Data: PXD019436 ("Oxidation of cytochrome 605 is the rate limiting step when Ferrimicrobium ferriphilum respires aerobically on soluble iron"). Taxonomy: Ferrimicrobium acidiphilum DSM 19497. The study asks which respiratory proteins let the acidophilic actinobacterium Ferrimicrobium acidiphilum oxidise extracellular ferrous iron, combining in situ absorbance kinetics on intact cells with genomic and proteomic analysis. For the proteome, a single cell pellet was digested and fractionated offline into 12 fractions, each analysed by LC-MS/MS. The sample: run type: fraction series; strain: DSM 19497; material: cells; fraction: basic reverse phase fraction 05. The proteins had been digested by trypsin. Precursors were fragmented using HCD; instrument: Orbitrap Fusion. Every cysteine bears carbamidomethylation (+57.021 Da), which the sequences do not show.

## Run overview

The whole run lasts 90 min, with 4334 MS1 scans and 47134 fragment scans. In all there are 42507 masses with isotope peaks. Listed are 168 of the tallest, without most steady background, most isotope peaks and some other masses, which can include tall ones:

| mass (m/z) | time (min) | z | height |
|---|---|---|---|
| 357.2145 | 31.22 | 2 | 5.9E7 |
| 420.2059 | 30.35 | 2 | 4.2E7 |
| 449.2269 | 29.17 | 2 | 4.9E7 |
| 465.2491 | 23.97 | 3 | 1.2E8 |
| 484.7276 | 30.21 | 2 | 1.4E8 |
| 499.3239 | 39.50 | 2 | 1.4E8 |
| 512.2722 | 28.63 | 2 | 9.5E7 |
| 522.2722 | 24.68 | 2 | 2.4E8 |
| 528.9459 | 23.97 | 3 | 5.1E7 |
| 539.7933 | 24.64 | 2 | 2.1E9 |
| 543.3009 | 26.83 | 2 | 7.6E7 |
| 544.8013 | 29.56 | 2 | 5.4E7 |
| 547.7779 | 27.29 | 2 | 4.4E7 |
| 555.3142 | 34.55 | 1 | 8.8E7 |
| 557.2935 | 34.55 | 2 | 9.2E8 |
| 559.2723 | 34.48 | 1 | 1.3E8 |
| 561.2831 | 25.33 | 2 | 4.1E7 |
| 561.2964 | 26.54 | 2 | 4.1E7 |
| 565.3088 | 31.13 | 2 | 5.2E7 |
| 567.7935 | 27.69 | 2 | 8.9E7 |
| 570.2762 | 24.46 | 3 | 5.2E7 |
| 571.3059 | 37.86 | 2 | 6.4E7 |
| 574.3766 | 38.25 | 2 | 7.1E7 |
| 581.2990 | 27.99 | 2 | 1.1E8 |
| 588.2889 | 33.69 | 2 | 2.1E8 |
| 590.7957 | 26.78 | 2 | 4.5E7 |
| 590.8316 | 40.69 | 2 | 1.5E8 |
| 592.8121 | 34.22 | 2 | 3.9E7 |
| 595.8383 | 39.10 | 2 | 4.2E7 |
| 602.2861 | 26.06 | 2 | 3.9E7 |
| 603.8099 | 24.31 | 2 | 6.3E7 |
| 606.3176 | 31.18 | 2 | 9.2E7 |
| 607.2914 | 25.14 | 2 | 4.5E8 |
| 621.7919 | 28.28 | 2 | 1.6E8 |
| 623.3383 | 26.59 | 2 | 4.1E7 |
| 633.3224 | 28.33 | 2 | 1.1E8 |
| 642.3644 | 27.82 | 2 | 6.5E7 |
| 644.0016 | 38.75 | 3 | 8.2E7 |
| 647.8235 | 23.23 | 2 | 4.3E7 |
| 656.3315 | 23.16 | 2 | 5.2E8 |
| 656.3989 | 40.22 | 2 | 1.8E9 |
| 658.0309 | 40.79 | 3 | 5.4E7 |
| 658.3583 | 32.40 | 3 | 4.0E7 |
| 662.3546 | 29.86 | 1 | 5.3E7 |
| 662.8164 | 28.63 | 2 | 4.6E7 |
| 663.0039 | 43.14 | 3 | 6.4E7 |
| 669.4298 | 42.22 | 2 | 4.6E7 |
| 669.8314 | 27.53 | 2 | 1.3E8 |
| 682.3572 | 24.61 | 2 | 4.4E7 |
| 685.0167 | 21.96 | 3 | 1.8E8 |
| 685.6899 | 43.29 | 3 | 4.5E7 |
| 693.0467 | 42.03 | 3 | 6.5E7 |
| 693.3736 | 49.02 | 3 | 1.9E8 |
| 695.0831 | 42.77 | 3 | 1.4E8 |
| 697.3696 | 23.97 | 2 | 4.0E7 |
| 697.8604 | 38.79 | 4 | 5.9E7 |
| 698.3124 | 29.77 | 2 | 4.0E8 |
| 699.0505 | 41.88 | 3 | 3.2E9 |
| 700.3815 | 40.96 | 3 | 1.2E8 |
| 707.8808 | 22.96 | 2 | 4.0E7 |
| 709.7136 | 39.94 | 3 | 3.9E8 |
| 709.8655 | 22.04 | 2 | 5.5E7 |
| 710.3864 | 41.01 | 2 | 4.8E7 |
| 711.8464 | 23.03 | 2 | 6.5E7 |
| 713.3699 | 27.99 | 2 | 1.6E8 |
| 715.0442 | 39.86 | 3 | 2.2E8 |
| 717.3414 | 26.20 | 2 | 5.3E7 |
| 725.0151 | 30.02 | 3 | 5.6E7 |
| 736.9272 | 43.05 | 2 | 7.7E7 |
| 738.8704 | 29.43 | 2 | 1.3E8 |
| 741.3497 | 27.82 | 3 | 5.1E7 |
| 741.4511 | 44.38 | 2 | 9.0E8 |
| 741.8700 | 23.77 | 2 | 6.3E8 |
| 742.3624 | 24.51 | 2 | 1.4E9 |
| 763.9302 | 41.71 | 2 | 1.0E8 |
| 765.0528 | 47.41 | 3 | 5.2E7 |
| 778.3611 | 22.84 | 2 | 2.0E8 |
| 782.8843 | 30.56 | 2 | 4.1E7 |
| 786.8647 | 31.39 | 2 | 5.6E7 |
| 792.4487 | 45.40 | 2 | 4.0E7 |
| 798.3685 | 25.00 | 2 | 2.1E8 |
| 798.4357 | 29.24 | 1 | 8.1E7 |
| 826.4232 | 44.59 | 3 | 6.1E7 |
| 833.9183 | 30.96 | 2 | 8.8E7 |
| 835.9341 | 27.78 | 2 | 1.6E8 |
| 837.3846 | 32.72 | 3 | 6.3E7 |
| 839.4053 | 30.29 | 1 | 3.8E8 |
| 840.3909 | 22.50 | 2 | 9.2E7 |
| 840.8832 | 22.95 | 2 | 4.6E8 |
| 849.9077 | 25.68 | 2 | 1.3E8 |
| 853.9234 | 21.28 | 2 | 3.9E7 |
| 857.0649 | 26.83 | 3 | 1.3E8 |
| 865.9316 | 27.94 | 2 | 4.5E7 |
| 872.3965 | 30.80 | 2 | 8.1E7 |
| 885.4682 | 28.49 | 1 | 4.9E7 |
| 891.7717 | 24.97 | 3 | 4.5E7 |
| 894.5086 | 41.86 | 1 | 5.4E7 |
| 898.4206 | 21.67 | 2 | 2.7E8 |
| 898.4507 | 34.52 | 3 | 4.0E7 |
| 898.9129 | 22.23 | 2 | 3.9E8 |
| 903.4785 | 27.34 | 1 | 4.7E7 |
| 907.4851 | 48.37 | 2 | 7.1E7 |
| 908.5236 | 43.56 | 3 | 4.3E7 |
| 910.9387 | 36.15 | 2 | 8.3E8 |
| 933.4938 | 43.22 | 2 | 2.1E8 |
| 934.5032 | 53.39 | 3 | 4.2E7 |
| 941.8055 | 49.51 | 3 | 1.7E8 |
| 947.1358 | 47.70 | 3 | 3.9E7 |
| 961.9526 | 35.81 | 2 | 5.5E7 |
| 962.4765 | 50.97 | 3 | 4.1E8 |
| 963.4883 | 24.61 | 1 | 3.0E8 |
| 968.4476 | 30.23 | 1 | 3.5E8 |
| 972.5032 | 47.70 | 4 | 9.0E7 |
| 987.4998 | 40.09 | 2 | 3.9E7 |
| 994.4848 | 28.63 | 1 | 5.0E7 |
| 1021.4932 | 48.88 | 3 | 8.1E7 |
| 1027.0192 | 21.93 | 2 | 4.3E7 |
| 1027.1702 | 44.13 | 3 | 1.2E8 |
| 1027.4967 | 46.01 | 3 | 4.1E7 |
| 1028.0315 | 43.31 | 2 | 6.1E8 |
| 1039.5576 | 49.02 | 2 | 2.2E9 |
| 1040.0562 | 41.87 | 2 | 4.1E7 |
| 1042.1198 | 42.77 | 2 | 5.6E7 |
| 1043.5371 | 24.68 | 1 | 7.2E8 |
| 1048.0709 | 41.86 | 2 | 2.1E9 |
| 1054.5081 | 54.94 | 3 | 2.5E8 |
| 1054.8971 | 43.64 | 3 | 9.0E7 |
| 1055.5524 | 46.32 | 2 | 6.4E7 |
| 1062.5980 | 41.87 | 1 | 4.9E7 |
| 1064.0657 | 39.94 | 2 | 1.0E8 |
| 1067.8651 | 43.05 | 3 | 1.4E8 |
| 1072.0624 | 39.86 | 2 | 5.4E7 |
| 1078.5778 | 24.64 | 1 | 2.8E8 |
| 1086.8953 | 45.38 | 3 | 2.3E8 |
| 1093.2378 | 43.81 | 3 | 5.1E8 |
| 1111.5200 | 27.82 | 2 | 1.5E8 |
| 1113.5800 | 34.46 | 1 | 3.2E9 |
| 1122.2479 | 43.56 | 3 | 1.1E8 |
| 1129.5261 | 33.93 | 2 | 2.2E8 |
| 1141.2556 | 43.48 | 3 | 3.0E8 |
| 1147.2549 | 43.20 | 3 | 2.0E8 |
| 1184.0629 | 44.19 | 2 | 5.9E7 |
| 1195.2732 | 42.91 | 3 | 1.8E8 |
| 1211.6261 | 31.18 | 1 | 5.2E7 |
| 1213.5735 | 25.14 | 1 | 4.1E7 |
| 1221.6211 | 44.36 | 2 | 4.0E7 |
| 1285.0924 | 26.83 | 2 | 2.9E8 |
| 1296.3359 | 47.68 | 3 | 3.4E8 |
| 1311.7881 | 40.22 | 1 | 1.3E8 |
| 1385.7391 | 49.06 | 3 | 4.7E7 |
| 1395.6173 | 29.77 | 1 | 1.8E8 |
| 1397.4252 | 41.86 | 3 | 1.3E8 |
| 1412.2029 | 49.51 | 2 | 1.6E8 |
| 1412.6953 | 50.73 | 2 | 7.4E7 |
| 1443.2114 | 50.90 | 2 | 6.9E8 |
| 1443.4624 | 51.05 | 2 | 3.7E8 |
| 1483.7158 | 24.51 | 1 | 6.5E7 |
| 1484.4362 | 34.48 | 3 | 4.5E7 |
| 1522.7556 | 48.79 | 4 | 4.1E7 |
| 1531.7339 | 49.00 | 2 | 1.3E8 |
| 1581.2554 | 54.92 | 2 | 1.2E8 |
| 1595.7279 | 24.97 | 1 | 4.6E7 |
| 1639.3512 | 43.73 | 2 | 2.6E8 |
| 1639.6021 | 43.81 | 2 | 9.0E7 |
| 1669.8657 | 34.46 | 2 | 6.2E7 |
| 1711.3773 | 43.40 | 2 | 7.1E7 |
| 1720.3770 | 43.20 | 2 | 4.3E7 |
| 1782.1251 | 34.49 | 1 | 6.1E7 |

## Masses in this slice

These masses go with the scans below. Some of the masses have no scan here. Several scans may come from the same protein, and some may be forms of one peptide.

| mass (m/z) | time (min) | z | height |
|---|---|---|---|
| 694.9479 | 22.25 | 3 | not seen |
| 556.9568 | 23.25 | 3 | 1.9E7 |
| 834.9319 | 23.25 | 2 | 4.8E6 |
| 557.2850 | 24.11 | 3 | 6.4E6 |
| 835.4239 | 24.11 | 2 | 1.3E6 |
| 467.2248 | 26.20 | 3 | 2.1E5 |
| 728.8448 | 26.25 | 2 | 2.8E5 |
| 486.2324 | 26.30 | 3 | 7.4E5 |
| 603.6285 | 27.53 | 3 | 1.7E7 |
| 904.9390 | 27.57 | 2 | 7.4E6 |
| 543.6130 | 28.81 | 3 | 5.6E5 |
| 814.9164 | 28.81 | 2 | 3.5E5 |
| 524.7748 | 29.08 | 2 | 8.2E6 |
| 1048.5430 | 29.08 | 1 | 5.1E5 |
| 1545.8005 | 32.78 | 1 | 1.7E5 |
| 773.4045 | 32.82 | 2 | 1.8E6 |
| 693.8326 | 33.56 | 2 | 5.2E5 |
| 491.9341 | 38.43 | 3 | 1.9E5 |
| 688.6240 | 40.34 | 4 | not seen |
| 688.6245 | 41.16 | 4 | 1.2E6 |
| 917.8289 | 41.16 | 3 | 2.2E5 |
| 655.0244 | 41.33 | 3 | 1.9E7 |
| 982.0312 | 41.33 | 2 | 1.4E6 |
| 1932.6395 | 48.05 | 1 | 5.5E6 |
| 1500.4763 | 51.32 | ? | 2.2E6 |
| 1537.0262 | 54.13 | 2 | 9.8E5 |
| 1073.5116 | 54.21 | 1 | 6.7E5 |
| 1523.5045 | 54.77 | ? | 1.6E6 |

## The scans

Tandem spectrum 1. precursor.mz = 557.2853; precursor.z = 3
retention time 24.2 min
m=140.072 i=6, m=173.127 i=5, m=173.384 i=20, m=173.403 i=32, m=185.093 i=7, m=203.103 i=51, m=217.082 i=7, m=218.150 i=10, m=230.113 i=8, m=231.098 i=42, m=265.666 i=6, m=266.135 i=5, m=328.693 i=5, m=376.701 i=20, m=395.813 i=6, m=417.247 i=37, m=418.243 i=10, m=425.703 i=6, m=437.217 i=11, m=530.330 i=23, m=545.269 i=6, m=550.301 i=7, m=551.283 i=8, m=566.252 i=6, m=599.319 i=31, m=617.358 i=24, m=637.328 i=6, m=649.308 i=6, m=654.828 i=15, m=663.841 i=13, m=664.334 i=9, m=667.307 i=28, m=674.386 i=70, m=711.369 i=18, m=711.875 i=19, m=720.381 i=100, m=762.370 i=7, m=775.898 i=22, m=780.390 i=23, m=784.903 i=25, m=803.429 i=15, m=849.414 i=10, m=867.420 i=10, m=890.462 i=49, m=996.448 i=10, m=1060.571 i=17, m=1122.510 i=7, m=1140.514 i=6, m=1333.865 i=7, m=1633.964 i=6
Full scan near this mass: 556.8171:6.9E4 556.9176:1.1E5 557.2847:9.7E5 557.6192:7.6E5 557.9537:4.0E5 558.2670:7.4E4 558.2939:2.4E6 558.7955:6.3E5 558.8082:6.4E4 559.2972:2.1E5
Top candidate: TQ[+0.9840]IQ[+0.9840]HGISEGSLAQAK
Certainty: confident
Matched peaks: [(218.150, "y2"), (417.247, "y4"), (530.330, "y5"), (265.666, "y5++"), (617.358, "y6"), (674.386, "y7"), (803.429, "y8"), (890.462, "y9"), (1060.571, "y11"), (599.319, "y12++"), (663.841, "y13++"), (720.381, "y14++"), (784.903, "y15++"), (231.098, "b2"), (667.307, "b6"), (780.390, "b7"), (867.420, "b8"), (996.448, "b9"), (1140.514, "b11"), (762.370, "b15++"), (328.693, "y7-H2O++"), (437.217, "y9-NH3++"), (654.828, "y13-H2O++"), (711.369, "y14-H2O++"), (711.875, "y14-NH3++"), (775.898, "y15-H2O++"), (849.414, "b8-H2O"), (425.703, "b8-NH3++"), (1122.510, "b11-H2O"), (203.103, "a2"), (551.283, "parent-H2O+++"), (217.082, "internal SE")]

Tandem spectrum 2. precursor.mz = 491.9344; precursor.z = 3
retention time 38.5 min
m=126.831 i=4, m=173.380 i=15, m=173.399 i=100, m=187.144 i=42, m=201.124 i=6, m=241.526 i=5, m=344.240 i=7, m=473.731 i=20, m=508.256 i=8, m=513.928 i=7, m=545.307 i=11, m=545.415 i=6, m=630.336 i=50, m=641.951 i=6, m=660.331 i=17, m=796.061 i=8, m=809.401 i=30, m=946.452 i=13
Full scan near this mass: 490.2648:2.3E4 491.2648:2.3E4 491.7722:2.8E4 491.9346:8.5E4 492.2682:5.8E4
Top candidate: TISLLHGMLGFQ[+0.9840]R
Certainty: probable
Matched peaks: [(508.256, "y4"), (809.401, "y7"), (946.452, "y8"), (473.731, "y8++"), (630.336, "y11++"), (187.144, "a2"), (201.124, "internal IS")]

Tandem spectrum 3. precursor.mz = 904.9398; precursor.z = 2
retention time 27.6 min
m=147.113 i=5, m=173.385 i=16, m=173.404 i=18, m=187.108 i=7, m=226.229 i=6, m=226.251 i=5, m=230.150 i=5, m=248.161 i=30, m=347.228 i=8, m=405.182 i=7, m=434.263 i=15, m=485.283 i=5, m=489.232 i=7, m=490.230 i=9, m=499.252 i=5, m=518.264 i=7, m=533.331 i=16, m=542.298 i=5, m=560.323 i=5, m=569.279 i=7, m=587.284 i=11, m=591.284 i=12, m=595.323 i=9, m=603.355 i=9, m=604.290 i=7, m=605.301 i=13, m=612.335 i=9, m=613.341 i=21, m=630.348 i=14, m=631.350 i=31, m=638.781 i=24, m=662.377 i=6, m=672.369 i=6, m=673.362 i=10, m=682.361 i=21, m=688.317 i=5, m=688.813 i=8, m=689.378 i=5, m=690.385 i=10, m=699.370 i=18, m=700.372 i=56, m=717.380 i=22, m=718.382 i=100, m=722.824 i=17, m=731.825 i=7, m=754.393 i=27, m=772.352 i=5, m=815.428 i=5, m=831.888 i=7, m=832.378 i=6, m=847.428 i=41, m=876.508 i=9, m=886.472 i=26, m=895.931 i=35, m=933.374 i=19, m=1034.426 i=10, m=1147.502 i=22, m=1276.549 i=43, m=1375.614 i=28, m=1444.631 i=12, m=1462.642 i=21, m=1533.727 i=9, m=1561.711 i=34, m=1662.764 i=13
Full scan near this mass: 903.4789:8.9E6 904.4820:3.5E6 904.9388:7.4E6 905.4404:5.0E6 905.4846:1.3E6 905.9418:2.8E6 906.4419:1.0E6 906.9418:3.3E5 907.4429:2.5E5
Top candidate: DADCTRVDTIEVSVTK
Certainty: confident
Matched peaks: [(147.113, "y1"), (248.161, "y2"), (347.228, "y3"), (434.263, "y4"), (533.331, "y5"), (662.377, "y6"), (876.508, "y8"), (754.393, "y13++"), (847.428, "y15++"), (933.374, "b8"), (1034.426, "b9"), (1147.502, "b10"), (1276.549, "b11"), (638.781, "b11++"), (1375.614, "b12"), (688.317, "b12++"), (1462.642, "b13"), (731.825, "b13++"), (1561.711, "b14"), (1662.764, "b15"), (831.888, "b15++"), (230.150, "y2-H2O"), (1444.631, "b13-H2O"), (722.824, "b13-H2O++"), (772.352, "b14-H2O++"), (1533.727, "a14"), (895.931, "parent-H2O++"), (187.108, "internal VS"), (688.813, "b12++ isotope")]

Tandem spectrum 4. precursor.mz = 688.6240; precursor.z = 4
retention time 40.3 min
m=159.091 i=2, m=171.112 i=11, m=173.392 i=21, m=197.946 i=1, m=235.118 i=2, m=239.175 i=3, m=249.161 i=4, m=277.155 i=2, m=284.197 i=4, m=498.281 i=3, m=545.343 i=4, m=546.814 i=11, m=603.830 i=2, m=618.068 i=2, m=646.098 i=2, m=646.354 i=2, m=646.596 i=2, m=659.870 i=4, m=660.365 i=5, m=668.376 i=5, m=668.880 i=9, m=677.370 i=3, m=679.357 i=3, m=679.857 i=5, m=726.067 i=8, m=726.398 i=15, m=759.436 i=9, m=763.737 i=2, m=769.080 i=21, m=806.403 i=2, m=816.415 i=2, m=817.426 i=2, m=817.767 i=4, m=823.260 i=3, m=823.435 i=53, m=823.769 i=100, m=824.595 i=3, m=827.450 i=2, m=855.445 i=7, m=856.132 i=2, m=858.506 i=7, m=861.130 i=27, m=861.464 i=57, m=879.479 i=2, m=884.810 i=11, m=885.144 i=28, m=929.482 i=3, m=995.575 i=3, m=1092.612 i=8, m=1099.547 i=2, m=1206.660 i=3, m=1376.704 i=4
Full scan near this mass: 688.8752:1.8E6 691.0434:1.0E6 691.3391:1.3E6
Top candidate: VAIYQ[+0.9840]GRPGGVLWFNPHVVDLTGVR
Certainty: likely
Matched peaks: [(545.343, "y5"), (660.365, "y6"), (759.436, "y7"), (858.506, "y8"), (995.575, "y9"), (498.281, "y9++"), (1092.612, "y10"), (546.814, "y10++"), (1206.660, "y11"), (603.830, "y11++"), (677.370, "y12++"), (726.067, "y20+++"), (769.080, "y21+++"), (823.435, "y22+++"), (861.130, "y23+++"), (646.098, "y23++++"), (884.810, "y24+++"), (171.112, "b2"), (284.197, "b3"), (159.091, "W immonium"), (646.354, "y23++++ isotope"), (726.398, "y20+++ isotope"), (823.769, "y22+++ isotope"), (861.464, "y23+++ isotope"), (885.144, "y24+++ isotope")]

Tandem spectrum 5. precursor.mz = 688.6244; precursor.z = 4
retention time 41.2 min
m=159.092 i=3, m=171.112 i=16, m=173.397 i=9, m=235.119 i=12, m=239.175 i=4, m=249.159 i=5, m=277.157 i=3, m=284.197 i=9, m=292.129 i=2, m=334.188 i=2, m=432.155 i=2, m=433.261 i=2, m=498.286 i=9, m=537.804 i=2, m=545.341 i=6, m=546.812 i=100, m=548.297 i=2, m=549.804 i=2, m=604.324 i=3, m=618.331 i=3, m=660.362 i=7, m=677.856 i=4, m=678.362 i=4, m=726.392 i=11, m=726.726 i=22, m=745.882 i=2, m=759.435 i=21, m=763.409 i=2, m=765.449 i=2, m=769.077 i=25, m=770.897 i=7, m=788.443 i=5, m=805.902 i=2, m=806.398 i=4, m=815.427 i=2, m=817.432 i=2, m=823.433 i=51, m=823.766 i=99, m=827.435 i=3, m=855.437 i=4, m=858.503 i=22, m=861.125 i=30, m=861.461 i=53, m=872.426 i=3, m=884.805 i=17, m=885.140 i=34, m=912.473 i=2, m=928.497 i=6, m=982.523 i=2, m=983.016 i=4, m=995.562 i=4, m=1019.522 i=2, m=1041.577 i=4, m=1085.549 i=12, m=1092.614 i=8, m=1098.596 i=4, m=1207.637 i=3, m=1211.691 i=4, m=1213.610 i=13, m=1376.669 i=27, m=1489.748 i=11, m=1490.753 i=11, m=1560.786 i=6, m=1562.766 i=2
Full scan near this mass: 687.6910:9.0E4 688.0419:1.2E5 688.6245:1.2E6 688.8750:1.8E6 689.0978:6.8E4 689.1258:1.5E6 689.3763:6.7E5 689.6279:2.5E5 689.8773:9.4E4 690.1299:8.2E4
Top candidate: VAIYQGRPGGVLWFN[+0.9840]PHVVDLTGVR
Certainty: confident
Matched peaks: [(545.341, "y5"), (660.362, "y6"), (759.435, "y7"), (858.503, "y8"), (995.562, "y9"), (498.286, "y9++"), (1092.614, "y10"), (546.812, "y10++"), (1207.637, "y11"), (604.324, "y11++"), (677.856, "y12++"), (770.897, "y13++"), (827.435, "y14++"), (982.523, "y18++"), (726.392, "y20+++"), (769.077, "y21+++"), (823.433, "y22+++"), (861.125, "y23+++"), (884.805, "y24+++"), (171.112, "b2"), (284.197, "b3"), (788.443, "b7"), (1098.596, "b11"), (549.804, "b11++"), (1211.691, "b12"), (537.804, "y10-H2O++"), (235.119, "internal PH"), (249.159, "internal IY-CO"), (277.157, "internal IY"), (292.129, "internal YQ"), (334.188, "internal PHV"), (159.092, "W immonium"), (678.362, "y12++ isotope"), (726.726, "y20+++ isotope"), (823.766, "y22+++ isotope"), (861.461, "y23+++ isotope"), (885.140, "y24+++ isotope")]

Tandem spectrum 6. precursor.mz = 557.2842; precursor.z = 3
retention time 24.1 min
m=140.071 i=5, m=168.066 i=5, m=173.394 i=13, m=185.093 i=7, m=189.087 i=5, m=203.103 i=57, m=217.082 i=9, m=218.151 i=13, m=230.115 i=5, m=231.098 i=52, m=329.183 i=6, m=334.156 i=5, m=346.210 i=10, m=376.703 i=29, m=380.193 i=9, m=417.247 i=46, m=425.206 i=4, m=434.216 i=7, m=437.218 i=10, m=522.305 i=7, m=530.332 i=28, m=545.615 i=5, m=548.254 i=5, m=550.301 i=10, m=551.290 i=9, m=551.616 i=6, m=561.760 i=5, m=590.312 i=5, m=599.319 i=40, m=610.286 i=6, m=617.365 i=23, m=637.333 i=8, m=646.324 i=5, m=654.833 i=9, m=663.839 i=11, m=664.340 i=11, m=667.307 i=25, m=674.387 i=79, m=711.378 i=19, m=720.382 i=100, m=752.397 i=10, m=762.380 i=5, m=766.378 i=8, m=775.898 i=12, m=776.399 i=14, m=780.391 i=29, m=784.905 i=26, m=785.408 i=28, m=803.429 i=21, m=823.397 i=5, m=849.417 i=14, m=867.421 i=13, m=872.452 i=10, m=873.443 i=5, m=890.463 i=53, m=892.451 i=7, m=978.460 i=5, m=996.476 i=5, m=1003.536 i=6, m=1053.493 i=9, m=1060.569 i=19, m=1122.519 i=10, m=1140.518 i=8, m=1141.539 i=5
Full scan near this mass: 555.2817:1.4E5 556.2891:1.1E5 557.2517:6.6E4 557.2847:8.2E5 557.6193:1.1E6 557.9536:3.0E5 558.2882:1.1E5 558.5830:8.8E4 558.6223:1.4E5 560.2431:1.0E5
The same precursor as scan 1 and at about the same time. The peaks in common include scan 1's y7, y8, y9, y11, y12++, y13++, y14++ and y15++.
Top candidate: TQ[+0.9840]IQ[+0.9840]HGISEGSLAQAK
Certainty: confident
Matched peaks: [(218.151, "y2"), (346.210, "y3"), (417.247, "y4"), (530.332, "y5"), (617.365, "y6"), (674.387, "y7"), (803.429, "y8"), (890.463, "y9"), (1060.569, "y11"), (599.319, "y12++"), (663.839, "y13++"), (720.382, "y14++"), (784.905, "y15++"), (231.098, "b2"), (610.286, "b5"), (667.307, "b6"), (334.156, "b6++"), (780.391, "b7"), (867.421, "b8"), (434.216, "b8++"), (996.476, "b9"), (1053.493, "b10"), (1140.518, "b11"), (762.380, "b15++"), (329.183, "y3-NH3"), (872.452, "y9-H2O"), (873.443, "y9-NH3"), (437.218, "y9-NH3++"), (590.312, "y12-H2O++"), (654.833, "y13-H2O++"), (711.378, "y14-H2O++"), (775.898, "y15-H2O++"), (849.417, "b8-H2O"), (425.206, "b8-H2O++"), (978.460, "b9-H2O"), (1122.519, "b11-H2O"), (561.760, "b11-H2O++"), (203.103, "a2"), (752.397, "a7"), (551.616, "parent-NH3+++"), (189.087, "internal SE-CO"), (217.082, "internal SE"), (380.193, "internal IQ[+0.9840]H"), (664.340, "y13++ isotope"), (776.399, "y15-H2O++ isotope"), (785.408, "y15++ isotope")]

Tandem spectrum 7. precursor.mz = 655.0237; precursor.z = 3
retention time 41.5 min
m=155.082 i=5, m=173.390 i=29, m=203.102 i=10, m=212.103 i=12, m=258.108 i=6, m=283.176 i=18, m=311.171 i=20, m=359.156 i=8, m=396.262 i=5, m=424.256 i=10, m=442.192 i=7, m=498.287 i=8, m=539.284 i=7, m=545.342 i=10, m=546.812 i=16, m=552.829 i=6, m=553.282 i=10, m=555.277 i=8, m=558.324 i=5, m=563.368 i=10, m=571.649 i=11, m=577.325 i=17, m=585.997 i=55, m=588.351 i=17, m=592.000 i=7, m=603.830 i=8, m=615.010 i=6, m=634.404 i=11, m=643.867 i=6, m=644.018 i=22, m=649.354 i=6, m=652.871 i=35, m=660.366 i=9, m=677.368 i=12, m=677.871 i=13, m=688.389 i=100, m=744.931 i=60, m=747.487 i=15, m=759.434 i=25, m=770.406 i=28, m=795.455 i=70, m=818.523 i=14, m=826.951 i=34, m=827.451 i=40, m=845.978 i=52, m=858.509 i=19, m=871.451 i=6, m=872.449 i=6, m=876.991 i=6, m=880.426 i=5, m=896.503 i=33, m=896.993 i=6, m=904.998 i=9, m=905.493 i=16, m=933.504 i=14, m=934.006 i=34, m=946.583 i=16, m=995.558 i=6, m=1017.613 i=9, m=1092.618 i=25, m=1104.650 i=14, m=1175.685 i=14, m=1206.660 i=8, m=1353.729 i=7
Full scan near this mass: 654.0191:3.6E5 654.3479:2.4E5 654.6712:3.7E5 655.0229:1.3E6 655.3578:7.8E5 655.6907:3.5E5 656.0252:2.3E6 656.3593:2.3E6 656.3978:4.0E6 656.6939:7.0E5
Relative to scan 5, the neutral mass is about 788.42 Da lighter. Shared peaks include that scan's y5, y6, y7, y8, y9, y9++, y10 and y10++.
Top candidate: PGGVLWFNPHVVDLTGVR
Certainty: confident
Matched peaks: [(545.342, "y5"), (660.366, "y6"), (759.434, "y7"), (858.509, "y8"), (995.558, "y9"), (498.287, "y9++"), (1092.618, "y10"), (546.812, "y10++"), (1206.660, "y11"), (603.830, "y11++"), (1353.729, "y12"), (677.368, "y12++"), (770.406, "y13++"), (826.951, "y14++"), (904.998, "y16++"), (933.504, "y17++"), (155.082, "b2"), (212.103, "b3"), (311.171, "b4"), (424.256, "b5"), (871.451, "b8"), (553.282, "b10++"), (283.176, "a4"), (396.262, "a5"), (649.354, "parent-NH3+++"), (677.871, "y12++ isotope"), (827.451, "y14++ isotope"), (872.449, "b8 isotope"), (905.493, "y16++ isotope")]

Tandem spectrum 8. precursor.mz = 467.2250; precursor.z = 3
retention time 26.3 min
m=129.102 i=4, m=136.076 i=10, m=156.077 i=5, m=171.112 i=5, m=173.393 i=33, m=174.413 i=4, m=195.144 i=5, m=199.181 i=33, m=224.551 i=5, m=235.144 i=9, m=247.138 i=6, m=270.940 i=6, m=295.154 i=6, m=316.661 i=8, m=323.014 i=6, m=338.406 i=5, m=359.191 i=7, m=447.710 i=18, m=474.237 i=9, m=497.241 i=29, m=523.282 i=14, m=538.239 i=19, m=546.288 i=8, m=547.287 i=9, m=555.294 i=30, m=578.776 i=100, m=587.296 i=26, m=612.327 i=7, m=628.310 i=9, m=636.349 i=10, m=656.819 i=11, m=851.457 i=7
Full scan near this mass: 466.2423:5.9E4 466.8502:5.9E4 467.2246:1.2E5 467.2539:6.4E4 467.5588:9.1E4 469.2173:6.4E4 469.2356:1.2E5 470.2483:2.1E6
Top candidate: SGVYVFDEDGRR
Certainty: confident
Matched peaks: [(316.661, "y5++"), (447.710, "y7++"), (497.241, "y8++"), (578.776, "y9++"), (628.310, "y10++"), (656.819, "y11++"), (136.076, "Y immonium")]

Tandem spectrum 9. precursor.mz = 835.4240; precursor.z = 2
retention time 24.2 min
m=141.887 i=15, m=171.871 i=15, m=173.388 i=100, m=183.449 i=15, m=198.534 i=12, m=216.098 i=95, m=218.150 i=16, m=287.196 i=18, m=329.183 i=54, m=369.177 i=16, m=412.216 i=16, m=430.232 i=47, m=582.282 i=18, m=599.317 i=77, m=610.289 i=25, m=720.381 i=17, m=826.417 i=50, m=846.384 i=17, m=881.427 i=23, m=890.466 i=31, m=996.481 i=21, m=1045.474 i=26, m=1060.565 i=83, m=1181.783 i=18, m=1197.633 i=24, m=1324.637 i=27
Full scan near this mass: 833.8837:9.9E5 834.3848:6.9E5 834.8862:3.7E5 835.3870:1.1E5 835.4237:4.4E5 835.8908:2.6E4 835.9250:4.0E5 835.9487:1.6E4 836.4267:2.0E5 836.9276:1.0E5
The same neutral mass as scan 1, in a different charge state and at about the same time. Shared peaks include scan 1's y2, y9, y11, y12++ and y14++.
Top candidate: TQ[+0.9840]IQ[+0.9840]HGISEGSLAQAK
Certainty: probable
Matched peaks: [(218.150, "y2"), (890.466, "y9"), (1060.565, "y11"), (1197.633, "y12"), (599.317, "y12++"), (720.381, "y14++"), (610.289, "b5"), (996.481, "b9"), (1324.637, "b13"), (329.183, "y3-NH3"), (826.417, "parent-H2O++")]

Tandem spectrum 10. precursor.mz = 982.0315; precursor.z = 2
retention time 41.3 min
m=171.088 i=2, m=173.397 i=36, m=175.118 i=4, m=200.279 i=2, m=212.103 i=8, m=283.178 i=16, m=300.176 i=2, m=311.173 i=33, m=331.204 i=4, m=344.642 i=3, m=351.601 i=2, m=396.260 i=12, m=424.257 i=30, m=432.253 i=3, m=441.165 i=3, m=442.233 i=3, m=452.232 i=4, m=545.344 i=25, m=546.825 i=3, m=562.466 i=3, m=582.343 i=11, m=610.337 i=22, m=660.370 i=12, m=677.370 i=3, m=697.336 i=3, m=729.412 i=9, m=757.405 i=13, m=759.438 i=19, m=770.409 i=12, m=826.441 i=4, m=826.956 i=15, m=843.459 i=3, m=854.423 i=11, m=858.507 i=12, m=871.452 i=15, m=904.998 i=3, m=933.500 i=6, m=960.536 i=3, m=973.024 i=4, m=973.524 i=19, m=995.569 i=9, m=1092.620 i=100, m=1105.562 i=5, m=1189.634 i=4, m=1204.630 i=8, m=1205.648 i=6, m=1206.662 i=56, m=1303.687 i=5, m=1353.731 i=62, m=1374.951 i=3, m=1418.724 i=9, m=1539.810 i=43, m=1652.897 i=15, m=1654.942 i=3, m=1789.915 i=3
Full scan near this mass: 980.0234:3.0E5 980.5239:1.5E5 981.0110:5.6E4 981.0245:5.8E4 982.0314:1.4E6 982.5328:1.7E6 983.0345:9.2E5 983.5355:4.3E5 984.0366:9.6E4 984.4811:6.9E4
Same neutral mass as scan 7, at another charge and at about the same time. The peaks in common include scan 7's y10, y11, y12, y12++, y13++, y14++, y16++ and y17++.
Top candidate: PGGVLWFNPHVVDLTGVR
Certainty: confident
Matched peaks: [(175.118, "y1"), (432.253, "y4"), (545.344, "y5"), (660.370, "y6"), (759.438, "y7"), (858.507, "y8"), (995.569, "y9"), (1092.620, "y10"), (1206.662, "y11"), (1353.731, "y12"), (677.370, "y12++"), (1539.810, "y13"), (770.409, "y13++"), (1652.897, "y14"), (826.956, "y14++"), (904.998, "y16++"), (933.500, "y17++"), (212.103, "b3"), (311.173, "b4"), (424.257, "b5"), (610.337, "b6"), (757.405, "b7"), (871.452, "b8"), (1105.562, "b10"), (1204.630, "b11"), (1303.687, "b12"), (1418.724, "b13"), (1189.634, "y11-NH3"), (854.423, "b8-NH3"), (283.178, "a4"), (396.260, "a5"), (582.343, "a6"), (729.412, "a7"), (843.459, "a8"), (973.024, "parent-H2O++"), (973.524, "parent-NH3++")]

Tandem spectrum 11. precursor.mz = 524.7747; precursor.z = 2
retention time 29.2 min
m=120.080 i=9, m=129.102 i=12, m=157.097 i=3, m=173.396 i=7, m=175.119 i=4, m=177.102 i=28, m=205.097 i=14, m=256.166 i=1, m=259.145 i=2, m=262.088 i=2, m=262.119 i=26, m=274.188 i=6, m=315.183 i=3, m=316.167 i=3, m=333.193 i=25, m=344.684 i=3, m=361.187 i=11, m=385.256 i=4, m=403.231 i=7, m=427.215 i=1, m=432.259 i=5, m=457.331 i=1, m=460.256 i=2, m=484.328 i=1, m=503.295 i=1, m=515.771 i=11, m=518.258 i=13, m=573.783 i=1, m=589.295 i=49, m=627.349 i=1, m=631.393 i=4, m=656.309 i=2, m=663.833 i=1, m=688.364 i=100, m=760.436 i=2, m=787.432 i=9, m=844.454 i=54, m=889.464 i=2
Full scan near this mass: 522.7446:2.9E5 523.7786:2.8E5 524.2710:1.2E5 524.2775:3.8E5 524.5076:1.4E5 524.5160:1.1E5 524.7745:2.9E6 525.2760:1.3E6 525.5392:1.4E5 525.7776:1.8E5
Top candidate: GFGVVADEVR
Certainty: confident
Matched peaks: [(175.119, "y1"), (274.188, "y2"), (403.231, "y3"), (518.258, "y4"), (589.295, "y5"), (688.364, "y6"), (344.684, "y6++"), (787.432, "y7"), (844.454, "y8"), (205.097, "b2"), (262.119, "b3"), (361.187, "b4"), (460.256, "b5"), (177.102, "a2"), (333.193, "a4"), (432.259, "a5"), (515.771, "parent-H2O++"), (129.102, "internal GV-CO"), (157.097, "internal GV"), (256.166, "internal GVV"), (120.080, "F immonium")]
Probably co-isolated: ASEEFVPIR, charge 2, m/z 524.28; its peaks: y3 385.256, y4 484.328, y5 631.393, y6 760.436

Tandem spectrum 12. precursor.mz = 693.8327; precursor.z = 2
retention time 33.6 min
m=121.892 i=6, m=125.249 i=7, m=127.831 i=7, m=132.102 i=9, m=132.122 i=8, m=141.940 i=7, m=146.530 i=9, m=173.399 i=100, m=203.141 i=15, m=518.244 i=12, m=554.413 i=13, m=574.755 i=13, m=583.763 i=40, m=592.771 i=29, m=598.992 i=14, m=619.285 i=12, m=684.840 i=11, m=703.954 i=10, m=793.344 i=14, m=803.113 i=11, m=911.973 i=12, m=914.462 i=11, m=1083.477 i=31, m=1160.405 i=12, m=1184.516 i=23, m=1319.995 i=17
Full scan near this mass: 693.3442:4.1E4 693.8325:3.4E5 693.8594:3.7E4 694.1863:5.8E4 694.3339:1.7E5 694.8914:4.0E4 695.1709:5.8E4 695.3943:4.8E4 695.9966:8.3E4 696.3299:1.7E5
Top candidate: MQEEHISLDTAL
Certainty: possible
Matched peaks: [(132.102, "y1"), (203.141, "y2"), (1083.477, "b9"), (1184.516, "b10"), (592.771, "b10++"), (583.763, "b10-H2O++"), (619.285, "b11-H2O++"), (684.840, "parent-H2O++")]

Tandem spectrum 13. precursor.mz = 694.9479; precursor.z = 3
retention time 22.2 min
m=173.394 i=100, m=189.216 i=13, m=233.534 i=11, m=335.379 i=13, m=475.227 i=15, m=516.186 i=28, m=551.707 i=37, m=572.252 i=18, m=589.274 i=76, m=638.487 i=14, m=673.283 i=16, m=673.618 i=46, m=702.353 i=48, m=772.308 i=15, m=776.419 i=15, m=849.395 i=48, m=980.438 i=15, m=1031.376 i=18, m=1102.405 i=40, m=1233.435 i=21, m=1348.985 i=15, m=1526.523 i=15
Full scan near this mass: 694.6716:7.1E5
Top candidate: SCAHGVCGSDAMM[+15.9949]INGENR selected as M+1
Certainty: probable
Matched peaks: [(475.227, "y4"), (589.274, "y5"), (702.353, "y6"), (849.395, "y7"), (980.438, "y8"), (1031.376, "b10"), (516.186, "b10++"), (1102.405, "b11"), (551.707, "b11++"), (1233.435, "b12"), (572.252, "y5-NH3"), (673.283, "parent-CH4SO+++"), (673.618, "parent-CH4SO+++ isotope")]

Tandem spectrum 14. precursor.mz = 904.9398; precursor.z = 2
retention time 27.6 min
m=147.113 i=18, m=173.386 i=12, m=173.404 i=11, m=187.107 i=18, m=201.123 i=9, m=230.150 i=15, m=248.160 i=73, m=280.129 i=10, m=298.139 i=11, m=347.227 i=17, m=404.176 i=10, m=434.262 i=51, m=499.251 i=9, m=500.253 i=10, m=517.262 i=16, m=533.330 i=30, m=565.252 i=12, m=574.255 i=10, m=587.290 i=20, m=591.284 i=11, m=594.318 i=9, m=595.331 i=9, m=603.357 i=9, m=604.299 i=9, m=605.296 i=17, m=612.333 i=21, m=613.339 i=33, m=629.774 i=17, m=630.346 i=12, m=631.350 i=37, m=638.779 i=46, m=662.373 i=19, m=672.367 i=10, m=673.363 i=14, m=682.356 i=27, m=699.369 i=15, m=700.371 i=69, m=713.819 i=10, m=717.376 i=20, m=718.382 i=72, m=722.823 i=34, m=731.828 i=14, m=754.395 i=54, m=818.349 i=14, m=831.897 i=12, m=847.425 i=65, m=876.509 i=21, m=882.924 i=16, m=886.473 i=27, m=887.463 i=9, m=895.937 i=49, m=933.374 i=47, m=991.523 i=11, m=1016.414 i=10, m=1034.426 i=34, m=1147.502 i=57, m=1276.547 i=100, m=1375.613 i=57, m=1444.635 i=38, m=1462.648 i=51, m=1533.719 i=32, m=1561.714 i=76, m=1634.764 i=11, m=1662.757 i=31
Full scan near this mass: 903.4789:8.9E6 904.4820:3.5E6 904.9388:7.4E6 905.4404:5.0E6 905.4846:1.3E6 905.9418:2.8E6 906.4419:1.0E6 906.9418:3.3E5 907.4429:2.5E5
The same precursor as scan 3 and at about the same time. The peaks in common include scan 3's y2, y3, y4, y5, y6, y8, y13++ and y15++.
Top candidate: DADCTRVDTIEVSVTK
Certainty: confident
Matched peaks: [(147.113, "y1"), (248.160, "y2"), (347.227, "y3"), (434.262, "y4"), (533.330, "y5"), (662.373, "y6"), (876.509, "y8"), (991.523, "y9"), (754.395, "y13++"), (847.425, "y15++"), (818.349, "b7"), (933.374, "b8"), (1034.426, "b9"), (1147.502, "b10"), (574.255, "b10++"), (1276.547, "b11"), (638.779, "b11++"), (1375.613, "b12"), (1462.648, "b13"), (731.828, "b13++"), (1561.714, "b14"), (1662.757, "b15"), (831.897, "b15++"), (230.150, "y2-H2O"), (1016.414, "b9-H2O"), (565.252, "b10-H2O++"), (629.774, "b11-H2O++"), (1444.635, "b13-H2O"), (722.823, "b13-H2O++"), (1533.719, "a14"), (1634.764, "a15"), (895.937, "parent-H2O++"), (187.107, "internal VS"), (201.123, "internal VT")]

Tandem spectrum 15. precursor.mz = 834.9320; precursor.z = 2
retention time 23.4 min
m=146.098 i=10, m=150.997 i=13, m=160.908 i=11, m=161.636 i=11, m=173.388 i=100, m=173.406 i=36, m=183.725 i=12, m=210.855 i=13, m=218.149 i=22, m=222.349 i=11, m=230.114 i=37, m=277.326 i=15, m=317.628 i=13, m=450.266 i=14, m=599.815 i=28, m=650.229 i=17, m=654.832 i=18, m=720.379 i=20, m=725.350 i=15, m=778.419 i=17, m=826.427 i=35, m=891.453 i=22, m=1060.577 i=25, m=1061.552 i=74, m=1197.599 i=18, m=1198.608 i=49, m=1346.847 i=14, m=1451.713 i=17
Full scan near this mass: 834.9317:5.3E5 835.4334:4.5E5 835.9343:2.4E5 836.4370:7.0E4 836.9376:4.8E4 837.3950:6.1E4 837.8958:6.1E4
Compared with scan 6, this peptide measures about 0.98 Da lighter. Recurring here: that scan's y2 and y14++. Shifted by that mass: scan 6's b2 to 230.114.
Top candidate: TQIQHGISEGSLAQ[+0.9840]AK
Certainty: probable
Matched peaks: [(218.149, "y2"), (891.453, "y9"), (1061.552, "y11"), (1198.608, "y12"), (599.815, "y12++"), (720.379, "y14++"), (230.114, "b2"), (778.419, "b7"), (1451.713, "b14"), (654.832, "y13-H2O++"), (826.427, "parent-NH3++")]

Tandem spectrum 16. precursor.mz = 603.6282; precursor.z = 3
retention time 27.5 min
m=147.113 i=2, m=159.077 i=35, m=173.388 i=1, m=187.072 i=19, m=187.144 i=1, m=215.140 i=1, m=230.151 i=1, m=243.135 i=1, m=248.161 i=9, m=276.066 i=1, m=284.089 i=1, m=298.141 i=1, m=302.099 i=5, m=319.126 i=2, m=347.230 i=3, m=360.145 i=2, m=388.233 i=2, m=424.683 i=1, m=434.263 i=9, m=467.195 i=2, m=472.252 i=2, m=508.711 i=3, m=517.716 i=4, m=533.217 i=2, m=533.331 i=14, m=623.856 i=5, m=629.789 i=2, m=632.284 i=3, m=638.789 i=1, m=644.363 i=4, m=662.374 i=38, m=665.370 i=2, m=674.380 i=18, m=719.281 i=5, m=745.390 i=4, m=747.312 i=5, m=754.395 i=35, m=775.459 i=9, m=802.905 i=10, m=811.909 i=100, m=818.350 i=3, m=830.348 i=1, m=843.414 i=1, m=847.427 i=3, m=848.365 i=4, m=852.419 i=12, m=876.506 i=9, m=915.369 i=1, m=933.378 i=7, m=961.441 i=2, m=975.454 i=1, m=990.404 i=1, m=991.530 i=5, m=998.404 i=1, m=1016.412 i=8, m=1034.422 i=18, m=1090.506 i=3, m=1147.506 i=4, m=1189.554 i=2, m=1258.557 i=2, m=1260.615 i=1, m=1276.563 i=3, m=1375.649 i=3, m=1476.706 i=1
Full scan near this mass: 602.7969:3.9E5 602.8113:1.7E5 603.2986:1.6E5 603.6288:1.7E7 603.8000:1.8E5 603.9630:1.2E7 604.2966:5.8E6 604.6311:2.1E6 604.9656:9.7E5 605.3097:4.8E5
The same neutral mass as scan 3, in a different charge state and at about the same time. The peaks in common include that scan's y2, y3, y4, y5, y6, y8, y13++ and y15++.
Top candidate: DADCTRVDTIEVSVTK
Certainty: confident
Matched peaks: [(147.113, "y1"), (248.161, "y2"), (347.230, "y3"), (434.263, "y4"), (533.331, "y5"), (662.374, "y6"), (775.459, "y7"), (388.233, "y7++"), (876.506, "y8"), (991.530, "y9"), (623.856, "y11++"), (674.380, "y12++"), (754.395, "y13++"), (811.909, "y14++"), (847.427, "y15++"), (187.072, "b2"), (302.099, "b3"), (719.281, "b6"), (360.145, "b6++"), (818.350, "b7"), (933.378, "b8"), (467.195, "b8++"), (1034.422, "b9"), (517.716, "b9++"), (1147.506, "b10"), (1276.563, "b11"), (230.151, "y2-H2O"), (644.363, "y6-H2O"), (665.370, "y12-H2O++"), (745.390, "y13-H2O++"), (802.905, "y14-H2O++"), (284.089, "b3-H2O"), (915.369, "b8-H2O"), (1016.412, "b9-H2O"), (508.711, "b9-H2O++"), (159.077, "a2"), (187.144, "internal TI-CO"), (215.140, "internal TI"), (243.135, "internal IE"), (276.066, "internal DC"), (472.252, "internal TRVD"), (533.217, "internal DCTR")]

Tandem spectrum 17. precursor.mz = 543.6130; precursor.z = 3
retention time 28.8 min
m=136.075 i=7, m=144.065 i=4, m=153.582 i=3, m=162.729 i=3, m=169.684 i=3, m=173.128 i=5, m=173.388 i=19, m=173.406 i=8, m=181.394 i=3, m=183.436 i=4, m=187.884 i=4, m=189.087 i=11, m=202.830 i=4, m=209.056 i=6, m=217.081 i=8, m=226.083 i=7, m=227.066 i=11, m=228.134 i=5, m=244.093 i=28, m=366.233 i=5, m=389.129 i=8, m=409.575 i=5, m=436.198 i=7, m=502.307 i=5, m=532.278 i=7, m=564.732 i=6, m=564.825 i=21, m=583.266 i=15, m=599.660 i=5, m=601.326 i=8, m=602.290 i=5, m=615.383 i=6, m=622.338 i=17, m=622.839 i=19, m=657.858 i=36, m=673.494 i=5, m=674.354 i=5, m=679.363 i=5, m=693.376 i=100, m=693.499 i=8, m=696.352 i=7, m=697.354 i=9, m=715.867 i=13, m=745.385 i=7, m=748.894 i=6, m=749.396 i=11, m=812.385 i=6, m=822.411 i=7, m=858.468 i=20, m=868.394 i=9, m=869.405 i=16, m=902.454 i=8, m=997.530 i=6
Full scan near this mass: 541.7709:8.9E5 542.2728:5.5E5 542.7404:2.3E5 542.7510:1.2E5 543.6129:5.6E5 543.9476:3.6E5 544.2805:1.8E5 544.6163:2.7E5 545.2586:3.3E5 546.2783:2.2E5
Top candidate: DQAAN[+0.9840]ERLDILNQK
Certainty: probable
Matched peaks: [(615.383, "y5"), (564.825, "y9++"), (622.338, "y10++"), (657.858, "y11++"), (693.376, "y12++"), (244.093, "b2"), (748.894, "y13-NH3++"), (226.083, "b2-H2O"), (227.066, "b2-NH3"), (228.134, "internal LN"), (622.839, "y10++ isotope"), (749.396, "y13-NH3++ isotope")]

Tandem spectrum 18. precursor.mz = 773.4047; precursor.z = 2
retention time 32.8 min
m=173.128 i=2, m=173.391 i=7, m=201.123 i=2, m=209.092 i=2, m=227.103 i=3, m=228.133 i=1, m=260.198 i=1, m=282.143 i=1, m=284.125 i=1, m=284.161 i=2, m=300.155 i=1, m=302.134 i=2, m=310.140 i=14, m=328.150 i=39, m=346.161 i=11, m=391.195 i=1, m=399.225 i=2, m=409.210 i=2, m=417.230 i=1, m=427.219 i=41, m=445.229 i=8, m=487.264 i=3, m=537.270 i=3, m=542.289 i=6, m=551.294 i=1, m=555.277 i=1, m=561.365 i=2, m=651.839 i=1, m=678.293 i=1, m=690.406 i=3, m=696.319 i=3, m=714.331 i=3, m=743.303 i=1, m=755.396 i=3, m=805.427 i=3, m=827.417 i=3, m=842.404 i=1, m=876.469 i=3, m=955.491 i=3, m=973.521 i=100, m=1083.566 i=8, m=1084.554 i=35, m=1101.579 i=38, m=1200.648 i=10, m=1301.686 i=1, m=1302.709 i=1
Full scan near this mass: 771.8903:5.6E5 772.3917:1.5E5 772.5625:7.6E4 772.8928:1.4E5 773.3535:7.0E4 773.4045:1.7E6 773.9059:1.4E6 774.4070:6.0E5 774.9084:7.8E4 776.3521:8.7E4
Top candidate: [+42.0106]-TTTVQPADETSLIK
Certainty: confident
Matched peaks: [(260.198, "y2"), (561.365, "y5"), (690.406, "y6"), (805.427, "y7"), (876.469, "y8"), (973.521, "y9"), (487.264, "y9++"), (1101.579, "y10"), (551.294, "y10++"), (1200.648, "y11"), (1301.686, "y12"), (346.161, "b3"), (445.229, "b4"), (1083.566, "y10-H2O"), (1084.554, "y10-NH3"), (542.289, "y10-H2O++"), (227.103, "b2-H2O"), (328.150, "b3-H2O"), (427.219, "b4-H2O"), (555.277, "b5-H2O"), (173.128, "internal TV-CO"), (201.123, "internal TV"), (228.133, "internal VQ"), (284.125, "internal PAD")]

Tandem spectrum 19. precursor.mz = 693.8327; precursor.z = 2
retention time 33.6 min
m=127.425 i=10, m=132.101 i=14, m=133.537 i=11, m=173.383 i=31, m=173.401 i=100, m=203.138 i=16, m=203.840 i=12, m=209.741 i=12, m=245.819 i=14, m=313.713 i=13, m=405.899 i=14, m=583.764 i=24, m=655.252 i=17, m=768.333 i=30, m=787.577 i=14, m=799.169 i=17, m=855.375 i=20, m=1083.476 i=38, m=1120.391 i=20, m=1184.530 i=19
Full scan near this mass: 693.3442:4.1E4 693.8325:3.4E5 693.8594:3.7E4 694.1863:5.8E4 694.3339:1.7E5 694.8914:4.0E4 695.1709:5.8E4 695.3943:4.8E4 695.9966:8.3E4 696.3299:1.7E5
Top candidate: MQEEHISLDTAL
Certainty: confident
Matched peaks: [(132.101, "y1"), (203.138, "y2"), (655.252, "b5"), (768.333, "b6"), (855.375, "b7"), (1083.476, "b9"), (1184.530, "b10"), (583.764, "b10-H2O++")]

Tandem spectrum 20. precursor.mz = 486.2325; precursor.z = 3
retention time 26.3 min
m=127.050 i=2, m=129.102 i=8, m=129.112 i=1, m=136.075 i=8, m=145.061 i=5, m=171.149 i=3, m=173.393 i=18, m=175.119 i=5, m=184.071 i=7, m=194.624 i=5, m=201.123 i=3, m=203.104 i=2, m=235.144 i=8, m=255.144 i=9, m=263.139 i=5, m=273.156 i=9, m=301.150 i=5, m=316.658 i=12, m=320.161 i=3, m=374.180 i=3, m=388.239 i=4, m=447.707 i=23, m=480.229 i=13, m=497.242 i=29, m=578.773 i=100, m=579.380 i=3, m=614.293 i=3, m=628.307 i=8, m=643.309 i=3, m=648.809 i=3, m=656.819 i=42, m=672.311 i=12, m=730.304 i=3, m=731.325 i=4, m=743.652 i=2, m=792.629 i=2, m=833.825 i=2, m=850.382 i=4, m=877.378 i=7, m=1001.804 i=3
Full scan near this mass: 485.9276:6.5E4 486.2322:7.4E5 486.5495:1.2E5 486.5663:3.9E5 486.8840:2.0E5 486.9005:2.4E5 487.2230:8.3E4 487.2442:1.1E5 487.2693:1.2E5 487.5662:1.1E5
Relative to scan 8, the neutral mass is about 57.02 Da heavier. The peaks in common include scan 8's y5++, y7++, y8++, y9++, y10++ and y11++.
Top candidate: GSGVYVFDEDGRR
Certainty: confident
Matched peaks: [(175.119, "y1"), (388.239, "y3"), (194.624, "y3++"), (316.658, "y5++"), (447.707, "y7++"), (497.242, "y8++"), (578.773, "y9++"), (628.307, "y10++"), (656.819, "y11++"), (145.061, "b2"), (301.150, "b4"), (877.378, "y7-NH3"), (127.050, "b2-H2O"), (184.071, "b3-H2O"), (273.156, "a4"), (480.229, "parent-H2O+++"), (235.144, "internal VY-CO"), (263.139, "internal VY"), (320.161, "internal GVY"), (129.112, "R immonium"), (136.075, "Y immonium")]

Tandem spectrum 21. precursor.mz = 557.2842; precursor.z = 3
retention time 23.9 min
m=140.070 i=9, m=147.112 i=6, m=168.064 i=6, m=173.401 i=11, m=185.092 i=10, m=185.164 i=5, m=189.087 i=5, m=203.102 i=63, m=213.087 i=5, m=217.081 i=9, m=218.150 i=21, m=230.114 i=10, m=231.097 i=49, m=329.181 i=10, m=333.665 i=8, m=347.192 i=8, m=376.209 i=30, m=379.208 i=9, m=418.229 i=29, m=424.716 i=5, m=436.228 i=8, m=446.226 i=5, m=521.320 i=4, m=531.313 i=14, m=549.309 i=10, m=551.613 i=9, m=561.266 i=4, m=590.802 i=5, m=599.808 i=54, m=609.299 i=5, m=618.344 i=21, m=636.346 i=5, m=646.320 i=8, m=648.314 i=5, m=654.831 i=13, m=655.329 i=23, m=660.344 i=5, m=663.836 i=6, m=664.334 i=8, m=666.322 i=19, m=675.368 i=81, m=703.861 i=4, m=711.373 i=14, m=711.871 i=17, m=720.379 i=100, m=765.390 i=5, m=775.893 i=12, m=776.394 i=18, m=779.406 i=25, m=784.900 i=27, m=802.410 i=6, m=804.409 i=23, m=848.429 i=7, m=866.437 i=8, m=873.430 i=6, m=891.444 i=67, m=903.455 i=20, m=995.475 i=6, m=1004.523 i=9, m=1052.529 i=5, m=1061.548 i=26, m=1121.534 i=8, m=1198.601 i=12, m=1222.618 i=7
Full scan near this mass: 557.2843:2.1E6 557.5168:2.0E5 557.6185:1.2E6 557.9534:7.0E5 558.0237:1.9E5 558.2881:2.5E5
Same precursor as scan 6 and at about the same time. A modification may sit on another residue here, which would move the fragments between the two sites. Recurring here: that scan's b2, y2, y13++, y14++ and y15++.
Top candidate: TQ[+0.9840]IQHGISEGSLAQ[+0.9840]AK
Certainty: confident
Matched peaks: [(147.112, "y1"), (218.150, "y2"), (347.192, "y3"), (418.229, "y4"), (531.313, "y5"), (618.344, "y6"), (675.368, "y7"), (804.409, "y8"), (891.444, "y9"), (446.226, "y9++"), (1004.523, "y10"), (1061.548, "y11"), (1198.601, "y12"), (599.808, "y12++"), (663.836, "y13++"), (720.379, "y14++"), (784.900, "y15++"), (231.097, "b2"), (609.299, "b5"), (666.322, "b6"), (333.665, "b6++"), (779.406, "b7"), (866.437, "b8"), (995.475, "b9"), (329.181, "y7-H2O++"), (873.430, "y9-H2O"), (590.802, "y12-H2O++"), (654.831, "y13-H2O++"), (655.329, "y13-NH3++"), (711.373, "y14-H2O++"), (711.871, "y14-NH3++"), (775.893, "y15-H2O++"), (776.394, "y15-NH3++"), (213.087, "b2-H2O"), (648.314, "b6-H2O"), (848.429, "b8-H2O"), (424.716, "b8-H2O++"), (1121.534, "b11-H2O"), (561.266, "b11-H2O++"), (203.102, "a2"), (551.613, "parent-NH3+++"), (189.087, "internal SE-CO"), (217.081, "internal SE"), (379.208, "internal IQH"), (436.228, "internal IQHG"), (664.334, "y13++ isotope")]

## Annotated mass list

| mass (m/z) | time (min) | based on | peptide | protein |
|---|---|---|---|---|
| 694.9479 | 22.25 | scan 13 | SCAHGVCGSDAMM[+15.9949]INGENR selected as M+1 | sdhB |
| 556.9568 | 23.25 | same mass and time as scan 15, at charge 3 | TQIQHGISEGSLAQ[+0.9840]AK | stp2 |
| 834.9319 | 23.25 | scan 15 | TQIQHGISEGSLAQ[+0.9840]AK | stp2 |
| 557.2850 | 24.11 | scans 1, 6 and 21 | TQ[+0.9840]IQ[+0.9840]HGISEGSLAQAK | stp2 |
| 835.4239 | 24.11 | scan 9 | TQ[+0.9840]IQ[+0.9840]HGISEGSLAQAK | stp2 |
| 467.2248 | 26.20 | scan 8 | SGVYVFDEDGRR | bioK2 |
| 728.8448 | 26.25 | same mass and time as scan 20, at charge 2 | GSGVYVFDEDGRR | bioK2 |
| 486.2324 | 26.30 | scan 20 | GSGVYVFDEDGRR | bioK2 |
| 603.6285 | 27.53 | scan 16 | DADCTRVDTIEVSVTK | folB |
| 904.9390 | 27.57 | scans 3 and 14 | DADCTRVDTIEVSVTK | folB |
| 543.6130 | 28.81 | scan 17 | DQAAN[+0.9840]ERLDILNQK | sdhB |
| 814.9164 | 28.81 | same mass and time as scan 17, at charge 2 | DQAAN[+0.9840]ERLDILNQK | sdhB |
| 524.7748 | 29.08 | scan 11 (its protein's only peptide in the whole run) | GFGVVADEVR | pctA (rests on one peptide) |
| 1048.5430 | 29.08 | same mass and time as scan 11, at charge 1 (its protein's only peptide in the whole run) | GFGVVADEVR | pctA (rests on one peptide) |
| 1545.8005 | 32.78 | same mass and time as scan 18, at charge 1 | [+42.0106]-TTTVQPADETSLIK | sdhB |
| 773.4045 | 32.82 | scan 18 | [+42.0106]-TTTVQPADETSLIK | sdhB |
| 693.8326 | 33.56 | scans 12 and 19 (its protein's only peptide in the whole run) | MQEEHISLDTAL | hom (rests on one peptide) |
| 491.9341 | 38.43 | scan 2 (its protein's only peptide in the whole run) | TISLLHGMLGFQ[+0.9840]R | Uncharacterized protein (A0A0D8FSM5) (rests on one peptide) |
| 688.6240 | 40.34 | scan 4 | VAIYQ[+0.9840]GRPGGVLWFNPHVVDLTGVR (uncertain) | stp2, if the peptide is right |
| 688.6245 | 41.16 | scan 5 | VAIYQGRPGGVLWFN[+0.9840]PHVVDLTGVR | stp2 |
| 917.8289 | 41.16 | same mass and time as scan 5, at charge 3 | VAIYQGRPGGVLWFN[+0.9840]PHVVDLTGVR | stp2 |
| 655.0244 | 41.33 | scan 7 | PGGVLWFNPHVVDLTGVR | stp2 |
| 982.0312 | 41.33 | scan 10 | PGGVLWFNPHVVDLTGVR | stp2 |
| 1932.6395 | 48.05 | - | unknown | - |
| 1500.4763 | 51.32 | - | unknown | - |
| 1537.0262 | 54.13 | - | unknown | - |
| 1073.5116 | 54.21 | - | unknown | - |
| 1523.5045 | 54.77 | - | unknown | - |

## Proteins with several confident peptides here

- Scans 1, 5, 6, 7, 9, 10, 15 and 21: 3 peptides of Serine/threonine phosphatase stp (stp2, A0A0D8FTE3). These scans cover residues 322-346 and 356-371 of its 392 residues. Scan 4 may belong here too.
- Scans 8 and 20: 2 peptides of L-lysine--8-amino-7-oxononanoate transaminase (bioK2, A0A0D8FS89). These scans cover residues 24-36 of its 419 residues.
- Scans 13, 17 and 18: 3 peptides of Fumarate reductase iron-sulfur subunit (sdhB, A0A0D8FTF3). These scans cover residues 2-15, 69-87 and 197-210 of its 248 residues.